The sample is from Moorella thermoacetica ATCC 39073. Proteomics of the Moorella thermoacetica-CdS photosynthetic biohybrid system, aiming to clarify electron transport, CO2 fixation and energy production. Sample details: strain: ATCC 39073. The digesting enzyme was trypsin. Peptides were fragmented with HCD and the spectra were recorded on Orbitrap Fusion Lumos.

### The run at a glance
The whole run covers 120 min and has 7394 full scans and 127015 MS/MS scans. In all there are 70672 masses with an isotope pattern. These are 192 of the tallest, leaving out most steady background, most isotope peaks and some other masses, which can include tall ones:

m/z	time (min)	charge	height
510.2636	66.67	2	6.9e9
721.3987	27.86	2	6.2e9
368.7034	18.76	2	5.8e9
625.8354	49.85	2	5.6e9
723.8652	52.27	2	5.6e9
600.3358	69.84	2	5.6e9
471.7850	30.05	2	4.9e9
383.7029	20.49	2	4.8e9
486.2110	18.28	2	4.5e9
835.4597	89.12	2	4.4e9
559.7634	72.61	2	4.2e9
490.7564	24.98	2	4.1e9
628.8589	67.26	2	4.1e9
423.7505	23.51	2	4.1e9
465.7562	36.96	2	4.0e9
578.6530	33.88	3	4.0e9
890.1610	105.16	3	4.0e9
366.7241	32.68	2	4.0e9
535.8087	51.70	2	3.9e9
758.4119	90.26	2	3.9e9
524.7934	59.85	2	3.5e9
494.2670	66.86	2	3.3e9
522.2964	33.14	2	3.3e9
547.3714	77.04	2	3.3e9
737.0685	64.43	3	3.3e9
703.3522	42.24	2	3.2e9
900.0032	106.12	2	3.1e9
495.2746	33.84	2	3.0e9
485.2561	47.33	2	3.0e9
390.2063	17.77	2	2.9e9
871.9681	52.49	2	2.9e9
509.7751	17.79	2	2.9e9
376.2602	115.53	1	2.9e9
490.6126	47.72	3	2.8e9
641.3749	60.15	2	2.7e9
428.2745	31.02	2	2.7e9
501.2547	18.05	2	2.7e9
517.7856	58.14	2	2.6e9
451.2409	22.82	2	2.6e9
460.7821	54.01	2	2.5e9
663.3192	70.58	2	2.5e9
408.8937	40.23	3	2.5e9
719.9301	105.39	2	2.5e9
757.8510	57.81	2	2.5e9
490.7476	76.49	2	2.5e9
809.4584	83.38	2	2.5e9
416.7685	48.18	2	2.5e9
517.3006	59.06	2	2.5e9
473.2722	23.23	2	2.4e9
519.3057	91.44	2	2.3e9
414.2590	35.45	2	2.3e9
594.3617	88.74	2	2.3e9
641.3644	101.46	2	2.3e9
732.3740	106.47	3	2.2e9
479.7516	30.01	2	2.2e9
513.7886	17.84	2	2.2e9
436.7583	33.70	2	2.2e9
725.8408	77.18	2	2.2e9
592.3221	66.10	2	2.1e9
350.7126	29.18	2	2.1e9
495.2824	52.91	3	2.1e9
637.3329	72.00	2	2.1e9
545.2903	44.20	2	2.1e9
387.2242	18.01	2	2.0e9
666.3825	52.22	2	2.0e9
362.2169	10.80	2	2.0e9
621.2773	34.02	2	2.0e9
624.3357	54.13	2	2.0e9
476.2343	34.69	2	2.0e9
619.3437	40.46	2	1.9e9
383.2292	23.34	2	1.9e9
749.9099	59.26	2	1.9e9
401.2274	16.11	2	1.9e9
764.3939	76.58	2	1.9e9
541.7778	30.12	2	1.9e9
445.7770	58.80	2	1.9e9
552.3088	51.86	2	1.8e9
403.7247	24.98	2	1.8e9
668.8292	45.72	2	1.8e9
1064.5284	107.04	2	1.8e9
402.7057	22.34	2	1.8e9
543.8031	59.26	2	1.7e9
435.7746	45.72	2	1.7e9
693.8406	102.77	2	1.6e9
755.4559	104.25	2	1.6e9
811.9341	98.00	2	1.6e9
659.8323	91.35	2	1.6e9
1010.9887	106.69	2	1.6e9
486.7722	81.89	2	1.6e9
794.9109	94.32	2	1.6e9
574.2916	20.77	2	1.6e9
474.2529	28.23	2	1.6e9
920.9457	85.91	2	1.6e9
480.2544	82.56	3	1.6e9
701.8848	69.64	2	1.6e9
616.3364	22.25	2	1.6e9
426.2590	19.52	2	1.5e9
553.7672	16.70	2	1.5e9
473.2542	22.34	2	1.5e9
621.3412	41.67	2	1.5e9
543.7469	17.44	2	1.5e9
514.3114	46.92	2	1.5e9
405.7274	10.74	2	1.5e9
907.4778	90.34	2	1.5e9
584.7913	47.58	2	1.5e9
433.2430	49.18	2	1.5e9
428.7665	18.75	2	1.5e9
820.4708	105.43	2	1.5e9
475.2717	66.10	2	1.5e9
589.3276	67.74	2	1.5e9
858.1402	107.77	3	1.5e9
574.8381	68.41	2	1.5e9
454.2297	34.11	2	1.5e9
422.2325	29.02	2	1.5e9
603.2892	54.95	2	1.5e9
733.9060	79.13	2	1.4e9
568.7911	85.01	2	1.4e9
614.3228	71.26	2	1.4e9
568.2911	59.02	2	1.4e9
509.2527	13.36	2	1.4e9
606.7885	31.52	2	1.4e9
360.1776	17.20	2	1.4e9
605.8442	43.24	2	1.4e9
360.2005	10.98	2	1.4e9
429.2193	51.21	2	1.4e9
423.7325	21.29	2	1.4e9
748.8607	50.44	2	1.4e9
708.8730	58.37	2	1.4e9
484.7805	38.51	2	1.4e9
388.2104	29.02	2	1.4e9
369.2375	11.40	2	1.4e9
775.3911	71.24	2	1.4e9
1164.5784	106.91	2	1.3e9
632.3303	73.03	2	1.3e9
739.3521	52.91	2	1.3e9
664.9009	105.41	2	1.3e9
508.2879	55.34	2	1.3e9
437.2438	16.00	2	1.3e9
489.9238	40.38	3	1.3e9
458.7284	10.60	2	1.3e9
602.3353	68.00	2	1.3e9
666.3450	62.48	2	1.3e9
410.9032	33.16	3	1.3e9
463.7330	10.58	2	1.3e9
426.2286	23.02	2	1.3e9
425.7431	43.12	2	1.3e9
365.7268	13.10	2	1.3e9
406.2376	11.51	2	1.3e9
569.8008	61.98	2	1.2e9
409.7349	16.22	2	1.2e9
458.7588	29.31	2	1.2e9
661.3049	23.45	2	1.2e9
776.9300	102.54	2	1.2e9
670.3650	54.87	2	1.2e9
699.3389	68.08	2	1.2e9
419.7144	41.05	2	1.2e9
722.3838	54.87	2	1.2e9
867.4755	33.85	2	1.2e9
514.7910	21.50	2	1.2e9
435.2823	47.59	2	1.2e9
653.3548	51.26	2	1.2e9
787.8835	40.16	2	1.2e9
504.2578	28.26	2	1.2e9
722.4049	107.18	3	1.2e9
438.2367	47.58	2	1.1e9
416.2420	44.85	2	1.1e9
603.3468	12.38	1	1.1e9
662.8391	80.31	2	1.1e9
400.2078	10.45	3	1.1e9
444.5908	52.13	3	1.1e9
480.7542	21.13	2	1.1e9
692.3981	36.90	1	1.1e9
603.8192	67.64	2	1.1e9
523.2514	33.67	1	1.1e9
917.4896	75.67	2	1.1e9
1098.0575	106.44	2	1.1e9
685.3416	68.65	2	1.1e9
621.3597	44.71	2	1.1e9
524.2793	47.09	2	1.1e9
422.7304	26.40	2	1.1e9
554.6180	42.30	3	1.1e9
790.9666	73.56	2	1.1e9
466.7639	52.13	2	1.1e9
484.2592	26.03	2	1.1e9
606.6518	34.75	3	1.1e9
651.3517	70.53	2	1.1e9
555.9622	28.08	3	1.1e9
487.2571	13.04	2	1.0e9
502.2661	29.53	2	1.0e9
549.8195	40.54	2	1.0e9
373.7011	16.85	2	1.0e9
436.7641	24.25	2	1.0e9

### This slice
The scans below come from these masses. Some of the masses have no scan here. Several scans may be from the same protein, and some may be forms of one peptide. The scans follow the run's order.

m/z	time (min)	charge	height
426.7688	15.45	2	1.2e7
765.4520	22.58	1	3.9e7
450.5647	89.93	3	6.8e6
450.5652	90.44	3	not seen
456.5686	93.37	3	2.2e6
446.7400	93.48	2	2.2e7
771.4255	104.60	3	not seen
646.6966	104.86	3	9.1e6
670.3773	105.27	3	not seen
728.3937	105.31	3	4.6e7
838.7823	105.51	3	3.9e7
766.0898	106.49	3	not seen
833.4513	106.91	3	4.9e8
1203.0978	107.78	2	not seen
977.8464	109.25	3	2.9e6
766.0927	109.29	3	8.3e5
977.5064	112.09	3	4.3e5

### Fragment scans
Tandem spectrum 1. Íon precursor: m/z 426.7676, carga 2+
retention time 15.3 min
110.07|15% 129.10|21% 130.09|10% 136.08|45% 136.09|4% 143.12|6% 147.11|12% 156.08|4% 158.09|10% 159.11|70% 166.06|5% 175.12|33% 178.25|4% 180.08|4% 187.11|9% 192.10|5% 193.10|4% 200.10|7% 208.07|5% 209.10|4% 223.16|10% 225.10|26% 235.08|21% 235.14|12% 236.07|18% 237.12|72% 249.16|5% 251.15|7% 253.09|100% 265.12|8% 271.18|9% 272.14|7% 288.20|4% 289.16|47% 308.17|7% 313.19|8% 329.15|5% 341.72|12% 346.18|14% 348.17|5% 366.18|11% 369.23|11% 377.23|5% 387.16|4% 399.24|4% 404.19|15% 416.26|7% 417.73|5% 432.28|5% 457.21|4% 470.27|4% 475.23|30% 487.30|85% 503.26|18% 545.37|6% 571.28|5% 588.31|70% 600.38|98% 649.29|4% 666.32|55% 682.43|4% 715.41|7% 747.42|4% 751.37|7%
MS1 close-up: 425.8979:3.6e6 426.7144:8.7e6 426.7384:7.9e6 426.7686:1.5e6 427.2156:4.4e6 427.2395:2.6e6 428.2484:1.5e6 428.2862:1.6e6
Hits:
- VAHLATLK [fair, 80%]
Source protein: Pyruvate:ferredoxin oxidoreductase (Moth_0064, Q2RMD6), if the peptide is right
Fragment matches: immonium H (110.07); y1-H2O (129.10); y1-NH3 (130.09); a2 (143.12); y1 (147.11); b3 (308.17); y6(2+) (341.72); y7(2+) (377.23); y4 (432.28); y5 (545.37); y6 (682.43)

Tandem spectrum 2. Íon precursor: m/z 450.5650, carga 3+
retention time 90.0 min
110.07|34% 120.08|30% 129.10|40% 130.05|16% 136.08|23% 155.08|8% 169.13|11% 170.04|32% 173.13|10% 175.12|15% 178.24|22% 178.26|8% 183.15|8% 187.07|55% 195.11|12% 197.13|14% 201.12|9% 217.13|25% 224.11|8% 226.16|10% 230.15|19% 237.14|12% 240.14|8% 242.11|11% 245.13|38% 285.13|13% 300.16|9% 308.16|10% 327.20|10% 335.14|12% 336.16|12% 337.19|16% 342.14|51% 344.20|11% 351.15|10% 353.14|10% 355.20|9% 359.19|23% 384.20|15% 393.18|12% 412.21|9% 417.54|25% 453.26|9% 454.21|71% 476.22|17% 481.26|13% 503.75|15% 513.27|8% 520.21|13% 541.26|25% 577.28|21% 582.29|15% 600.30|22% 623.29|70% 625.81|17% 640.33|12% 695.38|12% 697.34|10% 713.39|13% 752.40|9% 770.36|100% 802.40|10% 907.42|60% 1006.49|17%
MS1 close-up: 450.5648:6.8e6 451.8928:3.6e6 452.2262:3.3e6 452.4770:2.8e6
Hits:
- VPFVHFFD[Dehydrated]GFR [good, 85%]
Source protein: Pyruvate:ferredoxin oxidoreductase (Moth_0064, Q2RMD6)
Fragment matches: immonium H (110.07); immonium F (120.08); a2 (169.13); y1 (175.12); b2 (197.13); b3 (344.20); b6-H2O(2+) (355.20); FVH internal (384.20); y10(3+) (417.54); y7(2+) (454.21); y4 (476.22); PFVH internal (481.26); y8(2+) (503.75); y9(2+) (577.28); y5 (623.29); y10(2+) (625.81); y6 (770.36); y7 (907.42); y8 (1006.49)

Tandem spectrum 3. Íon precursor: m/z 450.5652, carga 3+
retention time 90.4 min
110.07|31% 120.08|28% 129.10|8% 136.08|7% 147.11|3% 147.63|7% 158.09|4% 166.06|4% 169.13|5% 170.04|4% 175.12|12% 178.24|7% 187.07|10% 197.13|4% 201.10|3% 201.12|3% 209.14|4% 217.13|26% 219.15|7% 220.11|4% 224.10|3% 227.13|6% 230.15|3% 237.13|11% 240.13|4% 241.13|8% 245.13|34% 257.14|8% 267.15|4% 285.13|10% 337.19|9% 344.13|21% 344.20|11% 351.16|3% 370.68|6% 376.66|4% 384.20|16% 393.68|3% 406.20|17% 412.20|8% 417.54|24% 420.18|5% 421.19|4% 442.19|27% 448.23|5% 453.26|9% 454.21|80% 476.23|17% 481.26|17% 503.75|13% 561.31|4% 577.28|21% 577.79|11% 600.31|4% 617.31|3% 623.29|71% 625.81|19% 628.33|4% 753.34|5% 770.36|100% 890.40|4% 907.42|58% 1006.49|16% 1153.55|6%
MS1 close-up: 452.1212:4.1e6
The same precursor as scan 2 and at about the same time. Recurring here: scan 2's y6, y7, y7(2+), y8, y8(2+), y9(2+), y10(2+) and y10(3+).
Hits:
- VPFVHFFD[Dehydrated]GFR [good, 85%]
Source protein: Pyruvate:ferredoxin oxidoreductase (Moth_0064, Q2RMD6)
Fragment matches: immonium H (110.07); immonium F (120.08); y1-NH3 (158.09); a2 (169.13); y1 (175.12); b2 (197.13); VH-CO internal (209.14); PF-CO internal (217.13); VH internal (237.13); PF internal (245.13); HF-CO internal (257.14); HF internal (285.13); b3 (344.20); FVH internal (384.20); y10(3+) (417.54); y7(2+) (454.21); y4 (476.23); PFVH internal (481.26); y8(2+) (503.75); y9(2+) (577.28); y5 (623.29); y10(2+) (625.81); y6-NH3 (753.34); y6 (770.36); y7-NH3 (890.40); y7 (907.42); y8 (1006.49); y9 (1153.55)

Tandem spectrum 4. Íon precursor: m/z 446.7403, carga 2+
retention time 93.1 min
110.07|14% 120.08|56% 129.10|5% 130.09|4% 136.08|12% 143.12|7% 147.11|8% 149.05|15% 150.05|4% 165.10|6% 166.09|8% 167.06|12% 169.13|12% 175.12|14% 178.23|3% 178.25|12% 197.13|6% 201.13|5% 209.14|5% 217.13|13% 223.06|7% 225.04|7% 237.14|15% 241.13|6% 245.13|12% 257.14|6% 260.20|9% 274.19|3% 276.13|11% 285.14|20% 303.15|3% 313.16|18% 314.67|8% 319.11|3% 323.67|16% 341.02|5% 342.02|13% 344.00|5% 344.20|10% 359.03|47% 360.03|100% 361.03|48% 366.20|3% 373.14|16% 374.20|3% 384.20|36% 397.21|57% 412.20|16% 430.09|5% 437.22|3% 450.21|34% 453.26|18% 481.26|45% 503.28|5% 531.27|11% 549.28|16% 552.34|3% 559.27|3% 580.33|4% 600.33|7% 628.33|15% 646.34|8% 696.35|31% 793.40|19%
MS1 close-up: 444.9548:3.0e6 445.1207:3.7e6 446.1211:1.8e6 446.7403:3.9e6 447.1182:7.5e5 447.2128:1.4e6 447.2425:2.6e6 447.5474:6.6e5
Relative to scan 2, the neutral mass is about 457.21 Da lighter. The peaks in common include that scan's b2 and b3. Shifted by that mass, divided by the ion's charge: that scan's y5 to 166.09 (y1 here), y6 to 313.16 (y2 here), y7 to 450.21 (y3 here), y8 to 549.28 (y4 here), y10(2+) to 397.21 (y6(2+) here).
Hits:
- VPFVHFF [firm, 99%]
Source protein: Pyruvate:ferredoxin oxidoreductase (Moth_0064, Q2RMD6)
Fragment matches: immonium H (110.07); immonium F (120.08); y1 (166.09); a2 (169.13); b2 (197.13); y2 (313.16); b3 (344.20); FVH internal (384.20); y6(2+) (397.21); y3 (450.21); PFVH internal (481.26); y4-H2O (531.27); y4 (549.28); b5 (580.33); PFVHF internal (628.33); y5 (696.35); y6 (793.40)

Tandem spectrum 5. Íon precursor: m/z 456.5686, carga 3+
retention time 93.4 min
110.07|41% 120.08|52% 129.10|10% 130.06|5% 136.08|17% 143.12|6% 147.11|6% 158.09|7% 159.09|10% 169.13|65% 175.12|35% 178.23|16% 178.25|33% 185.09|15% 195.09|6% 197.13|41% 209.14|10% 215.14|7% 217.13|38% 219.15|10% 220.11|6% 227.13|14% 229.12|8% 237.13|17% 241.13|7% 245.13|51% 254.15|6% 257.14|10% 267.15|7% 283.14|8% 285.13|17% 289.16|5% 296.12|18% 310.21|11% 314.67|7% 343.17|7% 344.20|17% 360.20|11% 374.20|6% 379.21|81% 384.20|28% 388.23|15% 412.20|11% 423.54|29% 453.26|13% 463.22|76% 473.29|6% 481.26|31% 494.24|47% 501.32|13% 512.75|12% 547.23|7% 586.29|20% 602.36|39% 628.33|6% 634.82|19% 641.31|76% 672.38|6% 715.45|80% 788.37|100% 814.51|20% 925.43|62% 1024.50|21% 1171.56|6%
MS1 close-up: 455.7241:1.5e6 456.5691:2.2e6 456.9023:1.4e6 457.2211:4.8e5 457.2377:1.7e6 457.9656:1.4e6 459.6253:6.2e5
Against scan 3, the neutral mass is about 18.01 Da heavier. Recurring here: scan 3's b2, b3 and y1. Moved by the same mass, divided by the ion's charge: that scan's y4 to 494.24, y5 to 641.31, y6 to 788.37, y7 to 925.43, y7(2+) to 463.22.
Hits:
- VPFVHFFDGFR [firm, 99%]
Source protein: Pyruvate:ferredoxin oxidoreductase (Moth_0064, Q2RMD6)
Fragment matches: immonium H (110.07); immonium F (120.08); y1-NH3 (158.09); a2 (169.13); y1 (175.12); b2 (197.13); VH-CO internal (209.14); PF-CO internal (217.13); VH internal (237.13); PF internal (245.13); HF-CO internal (257.14); HF internal (285.13); b3 (344.20); y3 (379.21); FVH internal (384.20); y10(3+) (423.54); y7(2+) (463.22); PFVH internal (481.26); y4 (494.24); y8(2+) (512.75); HFFD internal (547.23); y9(2+) (586.29); PFVHF internal (628.33); y10(2+) (634.82); y5 (641.31); y6 (788.37); y7 (925.43); y8 (1024.50); y9 (1171.56)

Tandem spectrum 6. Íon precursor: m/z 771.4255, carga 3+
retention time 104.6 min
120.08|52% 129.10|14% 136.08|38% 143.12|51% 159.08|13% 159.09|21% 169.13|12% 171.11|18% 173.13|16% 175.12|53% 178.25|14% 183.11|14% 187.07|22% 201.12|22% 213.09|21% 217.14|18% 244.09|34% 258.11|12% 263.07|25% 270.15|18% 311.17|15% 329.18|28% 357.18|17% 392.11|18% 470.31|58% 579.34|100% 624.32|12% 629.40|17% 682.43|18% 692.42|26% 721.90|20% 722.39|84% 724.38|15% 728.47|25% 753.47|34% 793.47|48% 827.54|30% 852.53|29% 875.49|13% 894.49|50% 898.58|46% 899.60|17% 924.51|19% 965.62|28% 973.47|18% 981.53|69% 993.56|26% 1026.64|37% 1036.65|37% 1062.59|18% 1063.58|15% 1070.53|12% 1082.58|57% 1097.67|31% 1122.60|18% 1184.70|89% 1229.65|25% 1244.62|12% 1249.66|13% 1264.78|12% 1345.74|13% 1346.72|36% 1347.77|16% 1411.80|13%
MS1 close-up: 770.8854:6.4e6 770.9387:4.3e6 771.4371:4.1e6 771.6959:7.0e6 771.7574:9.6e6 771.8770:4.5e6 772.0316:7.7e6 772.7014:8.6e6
Hits:
- LSSASVQEVM[Oxidation]DLALVAHLATLK [good, 90%]
Source protein: Pyruvate:ferredoxin oxidoreductase (Moth_0064, Q2RMD6)
Fragment matches: y1-H2O (129.10); a2 (173.13); b2-H2O (183.11); b2 (201.12); b3-H2O (270.15); y6 (682.43); y7 (753.47); y8 (852.53); y16-H2O(2+) (875.49); y9 (965.62); y10 (1036.65); y12 (1264.78); y13 (1411.80)

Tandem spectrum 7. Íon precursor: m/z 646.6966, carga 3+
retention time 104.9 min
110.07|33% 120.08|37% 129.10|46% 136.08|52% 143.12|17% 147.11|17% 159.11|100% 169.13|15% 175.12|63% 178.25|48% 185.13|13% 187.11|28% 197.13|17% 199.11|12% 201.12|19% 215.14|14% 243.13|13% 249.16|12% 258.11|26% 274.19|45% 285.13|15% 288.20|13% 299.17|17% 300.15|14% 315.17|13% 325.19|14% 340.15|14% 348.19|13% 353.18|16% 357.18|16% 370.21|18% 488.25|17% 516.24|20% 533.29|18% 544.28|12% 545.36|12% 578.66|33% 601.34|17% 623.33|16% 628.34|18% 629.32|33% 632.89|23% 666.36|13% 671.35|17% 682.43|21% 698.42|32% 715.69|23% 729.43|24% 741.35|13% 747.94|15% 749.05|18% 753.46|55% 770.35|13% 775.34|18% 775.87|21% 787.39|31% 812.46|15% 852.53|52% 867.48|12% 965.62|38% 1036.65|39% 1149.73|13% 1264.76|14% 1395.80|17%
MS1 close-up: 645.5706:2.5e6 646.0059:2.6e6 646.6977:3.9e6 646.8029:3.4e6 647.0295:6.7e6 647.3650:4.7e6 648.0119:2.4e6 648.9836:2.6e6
Against scan 6, the neutral mass is about 374.19 Da lighter. Shared peaks include scan 6's y6, y7, y8, y9, y10 and y12.
Hits:
- SVQEVMDLALVAHLATLK [firm, 99%]
Source protein: Pyruvate:ferredoxin oxidoreductase (Moth_0064, Q2RMD6)
Fragment matches: immonium H (110.07); y1-H2O (129.10); y1 (147.11); a2 (159.11); b2 (187.11); DLA internal (300.15); b3 (315.17); VQE internal (357.18); y5 (545.36); y12(2+) (632.89); y6 (682.43); y13(2+) (698.42); y14(2+) (747.94); y7 (753.46); y15(2+) (812.46); y8 (852.53); y16-H2O(2+) (867.48); y9 (965.62); y10 (1036.65); y11 (1149.73); y12 (1264.76); y13 (1395.80)

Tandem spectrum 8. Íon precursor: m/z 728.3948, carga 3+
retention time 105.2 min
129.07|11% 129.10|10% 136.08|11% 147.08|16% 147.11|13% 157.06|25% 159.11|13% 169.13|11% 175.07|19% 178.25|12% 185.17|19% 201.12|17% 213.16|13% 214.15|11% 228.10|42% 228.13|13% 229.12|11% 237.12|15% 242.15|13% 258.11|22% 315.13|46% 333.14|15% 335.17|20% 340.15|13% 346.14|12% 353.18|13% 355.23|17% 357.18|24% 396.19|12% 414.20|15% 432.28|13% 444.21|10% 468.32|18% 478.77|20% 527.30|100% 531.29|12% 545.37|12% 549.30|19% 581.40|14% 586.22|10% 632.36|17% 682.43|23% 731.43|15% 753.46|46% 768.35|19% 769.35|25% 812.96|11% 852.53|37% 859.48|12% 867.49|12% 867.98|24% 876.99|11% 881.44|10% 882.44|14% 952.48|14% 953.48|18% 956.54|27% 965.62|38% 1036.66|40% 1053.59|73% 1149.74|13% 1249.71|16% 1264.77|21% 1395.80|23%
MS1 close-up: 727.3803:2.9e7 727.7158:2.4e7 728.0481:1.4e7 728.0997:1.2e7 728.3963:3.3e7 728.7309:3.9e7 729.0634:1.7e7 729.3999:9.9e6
Against scan 7, this peptide measures about 245.09 Da heavier. The peaks in common include scan 7's y6, y7, y8, y9, y10, y11, y12 and y13.
Hits:
- SSASVQEVMDLALVAHLATLK [firm, 99%]
Source protein: Pyruvate:ferredoxin oxidoreductase (Moth_0064, Q2RMD6)
Fragment matches: y1-H2O (129.10); a2 (147.08); y1 (147.11); b2-H2O (157.06); b2 (175.07); b3-H2O (228.10); b4-H2O (315.13); b4 (333.14); VMD internal (346.14); ALVA internal (355.23); VQE internal (357.18); b5-H2O (414.20); y4 (432.28); SVQE internal (444.21); y5 (545.37); y6 (682.43); y7 (753.46); y8 (852.53); y16-H2O(2+) (867.49); y16-NH3(2+) (867.98); y9 (965.62); y10 (1036.66); y11 (1149.74); y12 (1264.77); y13 (1395.80)

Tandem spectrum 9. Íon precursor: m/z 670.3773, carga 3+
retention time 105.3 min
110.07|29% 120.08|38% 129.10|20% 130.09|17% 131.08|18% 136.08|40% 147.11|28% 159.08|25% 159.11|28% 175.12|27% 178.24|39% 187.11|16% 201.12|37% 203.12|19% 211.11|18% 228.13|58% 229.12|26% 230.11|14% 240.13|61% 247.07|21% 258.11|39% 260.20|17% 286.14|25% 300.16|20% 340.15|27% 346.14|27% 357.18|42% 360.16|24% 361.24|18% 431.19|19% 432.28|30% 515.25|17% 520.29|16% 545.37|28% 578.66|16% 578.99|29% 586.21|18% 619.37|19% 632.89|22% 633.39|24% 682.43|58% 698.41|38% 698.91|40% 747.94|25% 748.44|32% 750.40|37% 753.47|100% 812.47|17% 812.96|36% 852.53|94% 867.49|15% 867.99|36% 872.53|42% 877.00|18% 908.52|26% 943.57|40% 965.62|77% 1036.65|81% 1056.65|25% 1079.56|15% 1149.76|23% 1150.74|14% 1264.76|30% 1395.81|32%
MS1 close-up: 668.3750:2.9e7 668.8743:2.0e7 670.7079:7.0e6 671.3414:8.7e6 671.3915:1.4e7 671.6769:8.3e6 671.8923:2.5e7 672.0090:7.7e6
Against scan 7, this peptide measures about 71.04 Da heavier. Recurring here: that scan's y9, y10, y12, y12(2+), y13, y13(2+), y14(2+) and y15(2+).
Hits:
- ASVQEVMDLALVAHLATLK [firm, 99%]
Source protein: Pyruvate:ferredoxin oxidoreductase (Moth_0064, Q2RMD6)
Fragment matches: immonium H (110.07); y1-H2O (129.10); y1-NH3 (130.09); a2 (131.08); y1 (147.11); b2 (159.08); SV-CO internal (159.11); SV internal (187.11); VQ internal (228.13); QE-CO internal (230.11); b3-H2O (240.13); MD internal (247.07); QE internal (258.11); y2 (260.20); DLA internal (300.16); VMD internal (346.14); VQE internal (357.18); EVM internal (360.16); y3 (361.24); y4 (432.28); b5 (515.25); y5 (545.37); y12(2+) (632.89); y12(2+) isotope (633.39); y6 (682.43); y13(2+) (698.41); y13(2+) isotope (698.91); y14(2+) (747.94); y14(2+) isotope (748.44); y7 (753.47); y15(2+) (812.47); y8 (852.53); y16-H2O(2+) (867.49); y16-NH3(2+) (867.99); y9 (965.62); y10 (1036.65); y12 (1264.76); y13 (1395.81)

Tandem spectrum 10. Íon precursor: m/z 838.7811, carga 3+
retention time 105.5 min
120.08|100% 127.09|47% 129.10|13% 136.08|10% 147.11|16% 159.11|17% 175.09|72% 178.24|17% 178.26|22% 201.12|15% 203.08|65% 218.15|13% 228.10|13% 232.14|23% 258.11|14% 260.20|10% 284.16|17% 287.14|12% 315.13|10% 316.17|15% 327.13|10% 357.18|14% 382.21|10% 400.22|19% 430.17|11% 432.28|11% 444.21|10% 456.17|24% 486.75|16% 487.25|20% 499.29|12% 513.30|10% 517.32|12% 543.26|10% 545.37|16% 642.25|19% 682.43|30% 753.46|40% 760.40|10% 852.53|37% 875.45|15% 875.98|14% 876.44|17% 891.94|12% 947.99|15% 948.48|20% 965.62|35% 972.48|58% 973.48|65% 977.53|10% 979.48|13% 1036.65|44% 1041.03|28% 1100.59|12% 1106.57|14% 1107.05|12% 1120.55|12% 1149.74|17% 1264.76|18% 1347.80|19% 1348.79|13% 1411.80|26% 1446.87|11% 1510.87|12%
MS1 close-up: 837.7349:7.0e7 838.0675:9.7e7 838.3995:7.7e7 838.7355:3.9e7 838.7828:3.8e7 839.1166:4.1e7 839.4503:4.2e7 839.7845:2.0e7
Against scan 6, this peptide measures about 202.07 Da heavier. Shared peaks include that scan's y6, y7, y8, y9, y10, y12 and y13.
Hits:
- AMLSSASVQEVM[Oxidation]DLALVAHLATLK [firm, 99%]
Source protein: Pyruvate:ferredoxin oxidoreductase (Moth_0064, Q2RMD6)
Fragment matches: y1-H2O (129.10); y1 (147.11); a2 (175.09); b2 (203.08); y2 (260.20); b3 (316.17); VQE internal (357.18); y4 (432.28); SVQE internal (444.21); b6-H2O (543.26); y5 (545.37); y6 (682.43); y7 (753.46); y8 (852.53); y9 (965.62); y10 (1036.65); y11 (1149.74); y12 (1264.76); y13-CH4SO (1347.80); y13 (1411.80); y14-CH4SO (1446.87); y14 (1510.87)

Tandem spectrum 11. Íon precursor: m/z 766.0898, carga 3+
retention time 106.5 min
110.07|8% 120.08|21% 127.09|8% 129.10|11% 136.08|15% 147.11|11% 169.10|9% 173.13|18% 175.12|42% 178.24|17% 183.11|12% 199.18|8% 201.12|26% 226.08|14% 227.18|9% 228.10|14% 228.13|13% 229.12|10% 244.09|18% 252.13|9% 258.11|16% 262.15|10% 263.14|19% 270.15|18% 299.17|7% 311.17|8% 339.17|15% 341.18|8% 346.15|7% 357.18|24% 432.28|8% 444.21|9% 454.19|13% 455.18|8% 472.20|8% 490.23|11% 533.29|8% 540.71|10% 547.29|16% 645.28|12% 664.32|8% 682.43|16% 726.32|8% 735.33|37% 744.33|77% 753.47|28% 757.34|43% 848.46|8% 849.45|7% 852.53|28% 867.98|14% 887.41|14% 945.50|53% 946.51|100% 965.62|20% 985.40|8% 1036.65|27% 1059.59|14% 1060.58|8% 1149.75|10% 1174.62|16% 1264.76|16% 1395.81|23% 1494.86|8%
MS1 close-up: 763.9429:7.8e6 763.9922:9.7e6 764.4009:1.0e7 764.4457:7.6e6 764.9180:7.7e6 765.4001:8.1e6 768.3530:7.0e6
Relative to scan 6, this peptide measures about 16.01 Da lighter. Shared peaks include scan 6's b2, y6, y7, y8, y9, y10 and y12. Moved by the same mass: scan 6's y13 to 1395.81.
Hits:
- LSSASVQEVMDLALVAHLATLK [firm, 99%]
Source protein: Pyruvate:ferredoxin oxidoreductase (Moth_0064, Q2RMD6)
Fragment matches: immonium H (110.07); y1-H2O (129.10); y1 (147.11); a2 (173.13); b2-H2O (183.11); b2 (201.12); b3-H2O (270.15); VQE-H2O internal (339.17); b4-H2O (341.18); VMD internal (346.15); VQE internal (357.18); y4 (432.28); SVQE internal (444.21); y6 (682.43); y7 (753.47); y8 (852.53); y16-NH3(2+) (867.98); y9 (965.62); y10 (1036.65); y12 (1264.76); y13 (1395.81)

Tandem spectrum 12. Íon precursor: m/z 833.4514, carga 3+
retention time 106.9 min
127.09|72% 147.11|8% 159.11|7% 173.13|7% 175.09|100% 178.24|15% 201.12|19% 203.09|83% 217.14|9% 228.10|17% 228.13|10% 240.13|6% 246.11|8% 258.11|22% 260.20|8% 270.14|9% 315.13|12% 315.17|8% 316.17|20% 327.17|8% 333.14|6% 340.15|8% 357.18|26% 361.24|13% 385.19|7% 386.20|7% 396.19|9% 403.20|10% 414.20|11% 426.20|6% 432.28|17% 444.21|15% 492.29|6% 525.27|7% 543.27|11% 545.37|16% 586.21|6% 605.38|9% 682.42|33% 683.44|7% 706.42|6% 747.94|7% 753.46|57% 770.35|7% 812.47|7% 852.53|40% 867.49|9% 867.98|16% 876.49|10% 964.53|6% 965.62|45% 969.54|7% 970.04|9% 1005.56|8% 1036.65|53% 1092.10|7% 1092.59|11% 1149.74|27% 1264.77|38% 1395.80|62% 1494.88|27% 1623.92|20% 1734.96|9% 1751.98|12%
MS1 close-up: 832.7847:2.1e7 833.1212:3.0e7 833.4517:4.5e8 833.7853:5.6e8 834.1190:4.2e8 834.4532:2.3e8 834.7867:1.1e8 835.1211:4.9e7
Against scan 10, this peptide measures about 15.99 Da lighter. Recurring here: that scan's y5, y6, y7, y8, y9, y10, y11 and y12. Shifted by that mass: that scan's y13 to 1395.80, y14 to 1494.88.
Hits:
- AMLSSASVQEVMDLALVAHLATLK [firm, 99%]
Source protein: Pyruvate:ferredoxin oxidoreductase (Moth_0064, Q2RMD6)
Fragment matches: y1 (147.11); LS-CO internal (173.13); a2 (175.09); LS internal (201.12); b2 (203.09); SSA-H2O internal (228.10); VQ internal (228.13); SSA internal (246.11); QE internal (258.11); y2 (260.20); SVQ internal (315.17); b3 (316.17); SSAS internal (333.14); VQE internal (357.18); y3 (361.24); b4-H2O (385.19); ASVQ internal (386.20); b4 (403.20); y4 (432.28); SVQE internal (444.21); y5 (545.37); y6 (682.42); y14(2+) (747.94); y7 (753.46); y15(2+) (812.47); y8 (852.53); y16-H2O(2+) (867.49); y16-NH3(2+) (867.98); y16(2+) (876.49); y9 (965.62); y18(2+) (969.54); y18(2+) isotope (970.04); y10 (1036.65); y21(2+) (1092.10); y21(2+) isotope (1092.59); y11 (1149.74); y12 (1264.77); y13 (1395.80); y14 (1494.88); y15 (1623.92); y16-NH3 (1734.96); y16 (1751.98)

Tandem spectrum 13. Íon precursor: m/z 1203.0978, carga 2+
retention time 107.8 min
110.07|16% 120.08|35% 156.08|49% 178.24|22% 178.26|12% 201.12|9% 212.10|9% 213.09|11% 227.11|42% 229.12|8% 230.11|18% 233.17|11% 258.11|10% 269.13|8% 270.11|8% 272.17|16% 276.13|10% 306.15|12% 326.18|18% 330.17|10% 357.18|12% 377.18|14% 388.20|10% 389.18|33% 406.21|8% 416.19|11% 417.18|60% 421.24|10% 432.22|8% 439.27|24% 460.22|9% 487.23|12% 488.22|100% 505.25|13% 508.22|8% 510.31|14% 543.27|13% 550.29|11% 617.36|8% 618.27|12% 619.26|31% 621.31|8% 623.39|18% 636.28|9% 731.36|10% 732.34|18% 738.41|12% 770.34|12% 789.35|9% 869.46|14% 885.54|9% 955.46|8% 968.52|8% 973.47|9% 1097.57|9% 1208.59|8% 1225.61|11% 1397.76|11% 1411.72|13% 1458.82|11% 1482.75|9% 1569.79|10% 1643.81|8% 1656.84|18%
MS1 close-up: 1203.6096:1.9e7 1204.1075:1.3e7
Hits:
- QTGFAMLSSASVQEVMDLALVAH [firm, 99%]
Source protein: Pyruvate:ferredoxin oxidoreductase (Moth_0064, Q2RMD6)
Fragment matches: immonium H (110.07); immonium F (120.08); y1 (156.08); LS internal (201.12); b2-H2O (212.10); b2-NH3 (213.09); y2 (227.11); EV internal (229.12); b2 (230.11); QE internal (258.11); b3-H2O (269.13); b3-NH3 (270.11); GFA internal (276.13); TGF internal (306.15); y3 (326.18); VQE internal (357.18); TGFA internal (377.18); b4-H2O (416.19); b4-NH3 (417.18); y4 (439.27); b5-H2O (487.23); b5-NH3 (488.22); b5 (505.25); y5 (510.31); b6-H2O (618.27); b6-NH3 (619.26); y6 (623.39); b6 (636.28); b7-H2O (731.36); b7-NH3 (732.34); y7 (738.41); y8 (869.46); y9 (968.52); y10 (1097.57); y11-NH3 (1208.59); y11 (1225.61); y13 (1411.72); y14 (1482.75); y15 (1569.79); y16 (1656.84)

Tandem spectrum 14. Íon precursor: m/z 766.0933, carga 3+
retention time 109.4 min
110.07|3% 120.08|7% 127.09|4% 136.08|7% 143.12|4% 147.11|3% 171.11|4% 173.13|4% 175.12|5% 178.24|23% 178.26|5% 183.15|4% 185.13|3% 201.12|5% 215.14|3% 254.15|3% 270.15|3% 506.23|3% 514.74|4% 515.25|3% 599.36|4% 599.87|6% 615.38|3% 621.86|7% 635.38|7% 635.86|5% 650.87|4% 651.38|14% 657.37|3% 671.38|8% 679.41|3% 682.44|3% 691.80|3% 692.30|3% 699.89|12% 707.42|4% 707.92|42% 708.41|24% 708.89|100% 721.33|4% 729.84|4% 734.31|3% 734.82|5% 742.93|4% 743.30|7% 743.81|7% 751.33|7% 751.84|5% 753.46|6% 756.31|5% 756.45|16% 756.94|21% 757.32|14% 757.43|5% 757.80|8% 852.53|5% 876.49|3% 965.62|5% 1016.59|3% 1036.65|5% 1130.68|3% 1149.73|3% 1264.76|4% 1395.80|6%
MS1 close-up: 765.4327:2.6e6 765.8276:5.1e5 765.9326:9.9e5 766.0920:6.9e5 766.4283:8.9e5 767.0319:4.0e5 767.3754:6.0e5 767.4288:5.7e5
The same precursor as scan 11, but 3 min later. Shared peaks include that scan's y1, y6, y7, y8, y9, y10, y12 and y13.
Hits:
- LSSASVQEVMDLALVAHLATLK [good, 90%]
Source protein: Pyruvate:ferredoxin oxidoreductase (Moth_0064, Q2RMD6)
Fragment matches: immonium H (110.07); y1 (147.11); a2 (173.13); b2 (201.12); b3-H2O (270.15); y6 (682.44); y7 (753.46); y8 (852.53); y16(2+) (876.49); y9 (965.62); y10 (1036.65); y11 (1149.73); y12 (1264.76); y13 (1395.80)

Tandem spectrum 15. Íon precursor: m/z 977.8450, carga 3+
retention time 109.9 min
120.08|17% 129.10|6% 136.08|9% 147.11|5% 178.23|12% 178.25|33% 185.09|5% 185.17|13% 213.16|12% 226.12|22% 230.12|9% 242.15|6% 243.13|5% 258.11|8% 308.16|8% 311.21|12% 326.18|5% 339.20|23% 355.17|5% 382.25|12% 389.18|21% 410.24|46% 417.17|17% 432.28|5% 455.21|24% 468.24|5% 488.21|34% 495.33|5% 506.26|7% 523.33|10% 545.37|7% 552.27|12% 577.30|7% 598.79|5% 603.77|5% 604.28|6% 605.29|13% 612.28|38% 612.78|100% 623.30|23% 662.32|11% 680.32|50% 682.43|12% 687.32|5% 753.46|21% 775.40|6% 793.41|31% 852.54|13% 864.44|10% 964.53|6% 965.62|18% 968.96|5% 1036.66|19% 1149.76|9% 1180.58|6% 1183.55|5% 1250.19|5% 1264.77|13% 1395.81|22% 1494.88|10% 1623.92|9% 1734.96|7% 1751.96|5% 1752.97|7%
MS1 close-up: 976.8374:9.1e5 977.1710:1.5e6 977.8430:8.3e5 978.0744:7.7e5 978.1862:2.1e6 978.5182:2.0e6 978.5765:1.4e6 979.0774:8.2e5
Against scan 12, the neutral mass is about 433.18 Da heavier. The peaks in common include scan 12's y9, y10, y11, y12, y13, y14, y15 and y16.
Hits:
- QTGFAMLSSASVQEVMDLALVAHLATLK [good, 90%]
Source protein: Pyruvate:ferredoxin oxidoreductase (Moth_0064, Q2RMD6)
Fragment matches: immonium F (120.08); y1-H2O (129.10); y1 (147.11); b2 (230.12); b4-NH3 (417.17); y4 (432.28); b5-NH3 (488.21); y5 (545.37); y6 (682.43); y7 (753.46); y8 (852.54); y9 (965.62); y10 (1036.66); y11 (1149.76); b12 (1180.58); y12 (1264.77); y13 (1395.81); y14 (1494.88); y15 (1623.92); y16-NH3 (1734.96); y16 (1751.96); y16 isotope (1752.97)

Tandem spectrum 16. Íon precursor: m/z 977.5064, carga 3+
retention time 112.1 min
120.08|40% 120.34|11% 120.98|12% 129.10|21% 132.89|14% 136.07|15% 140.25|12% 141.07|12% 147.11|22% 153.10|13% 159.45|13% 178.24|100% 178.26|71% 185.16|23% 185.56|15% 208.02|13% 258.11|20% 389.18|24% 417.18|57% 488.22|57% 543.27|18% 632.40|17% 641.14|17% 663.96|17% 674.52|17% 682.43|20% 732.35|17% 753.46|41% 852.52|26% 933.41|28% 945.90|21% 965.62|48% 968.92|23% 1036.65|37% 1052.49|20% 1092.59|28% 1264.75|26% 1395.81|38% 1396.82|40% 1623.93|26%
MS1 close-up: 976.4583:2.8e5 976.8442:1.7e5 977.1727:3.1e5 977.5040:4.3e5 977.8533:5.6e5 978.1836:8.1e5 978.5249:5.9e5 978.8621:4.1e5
Against scan 15, the neutral mass is about 1.02 Da lighter. Recurring here: scan 15's y1, y6, y7, y9, y10, y12, y13 and y15.
Hits:
- [Gln->pyro-Glu]-QTGFAM[Oxidation]LSSASVQEVMDLALVAHLATLK [good, 85%]
Source protein: Pyruvate:ferredoxin oxidoreductase (Moth_0064, Q2RMD6)
Fragment matches: immonium F (120.08); y1-H2O (129.10); y1 (147.11); QE internal (258.11); a4 (389.18); b4 (417.18); b5 (488.22); y6 (682.43); y7 (753.46); y8 (852.52); y9 (965.62); y10 (1036.65); y12 (1264.75); y13 (1395.81); y13 isotope (1396.82); y15 (1623.93)

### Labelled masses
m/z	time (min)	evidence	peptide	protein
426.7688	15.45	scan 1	VAHLATLK (uncertain)	Moth_0064, if the peptide is right
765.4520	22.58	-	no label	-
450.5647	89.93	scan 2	VPFVHFFD[Dehydrated]GFR	Moth_0064
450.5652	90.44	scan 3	VPFVHFFD[Dehydrated]GFR	Moth_0064
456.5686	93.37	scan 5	VPFVHFFDGFR	Moth_0064
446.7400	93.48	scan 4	VPFVHFF	Moth_0064
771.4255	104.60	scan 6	LSSASVQEVM[Oxidation]DLALVAHLATLK	Moth_0064
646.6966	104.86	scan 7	SVQEVMDLALVAHLATLK	Moth_0064
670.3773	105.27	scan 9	ASVQEVMDLALVAHLATLK	Moth_0064
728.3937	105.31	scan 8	SSASVQEVMDLALVAHLATLK	Moth_0064
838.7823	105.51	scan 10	AMLSSASVQEVM[Oxidation]DLALVAHLATLK	Moth_0064
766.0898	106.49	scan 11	LSSASVQEVMDLALVAHLATLK	Moth_0064
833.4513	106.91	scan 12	AMLSSASVQEVMDLALVAHLATLK	Moth_0064
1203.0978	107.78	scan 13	QTGFAMLSSASVQEVMDLALVAH	Moth_0064
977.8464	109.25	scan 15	QTGFAMLSSASVQEVMDLALVAHLATLK	Moth_0064
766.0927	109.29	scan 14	LSSASVQEVMDLALVAHLATLK	Moth_0064
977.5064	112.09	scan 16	[Gln->pyro-Glu]-QTGFAM[Oxidation]LSSASVQEVMDLALVAHLATLK	Moth_0064

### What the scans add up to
- Scans 2, 3, 4, 5, 6, 7, 8, 9, 10, 11, 12, 13, 14, 15 and 16: 9 peptides of Pyruvate:ferredoxin oxidoreductase (Moth_0064, Q2RMD6). These scans cover residues 133-160 and 163-173 of its 1171 residues. Scan 1 may belong here too.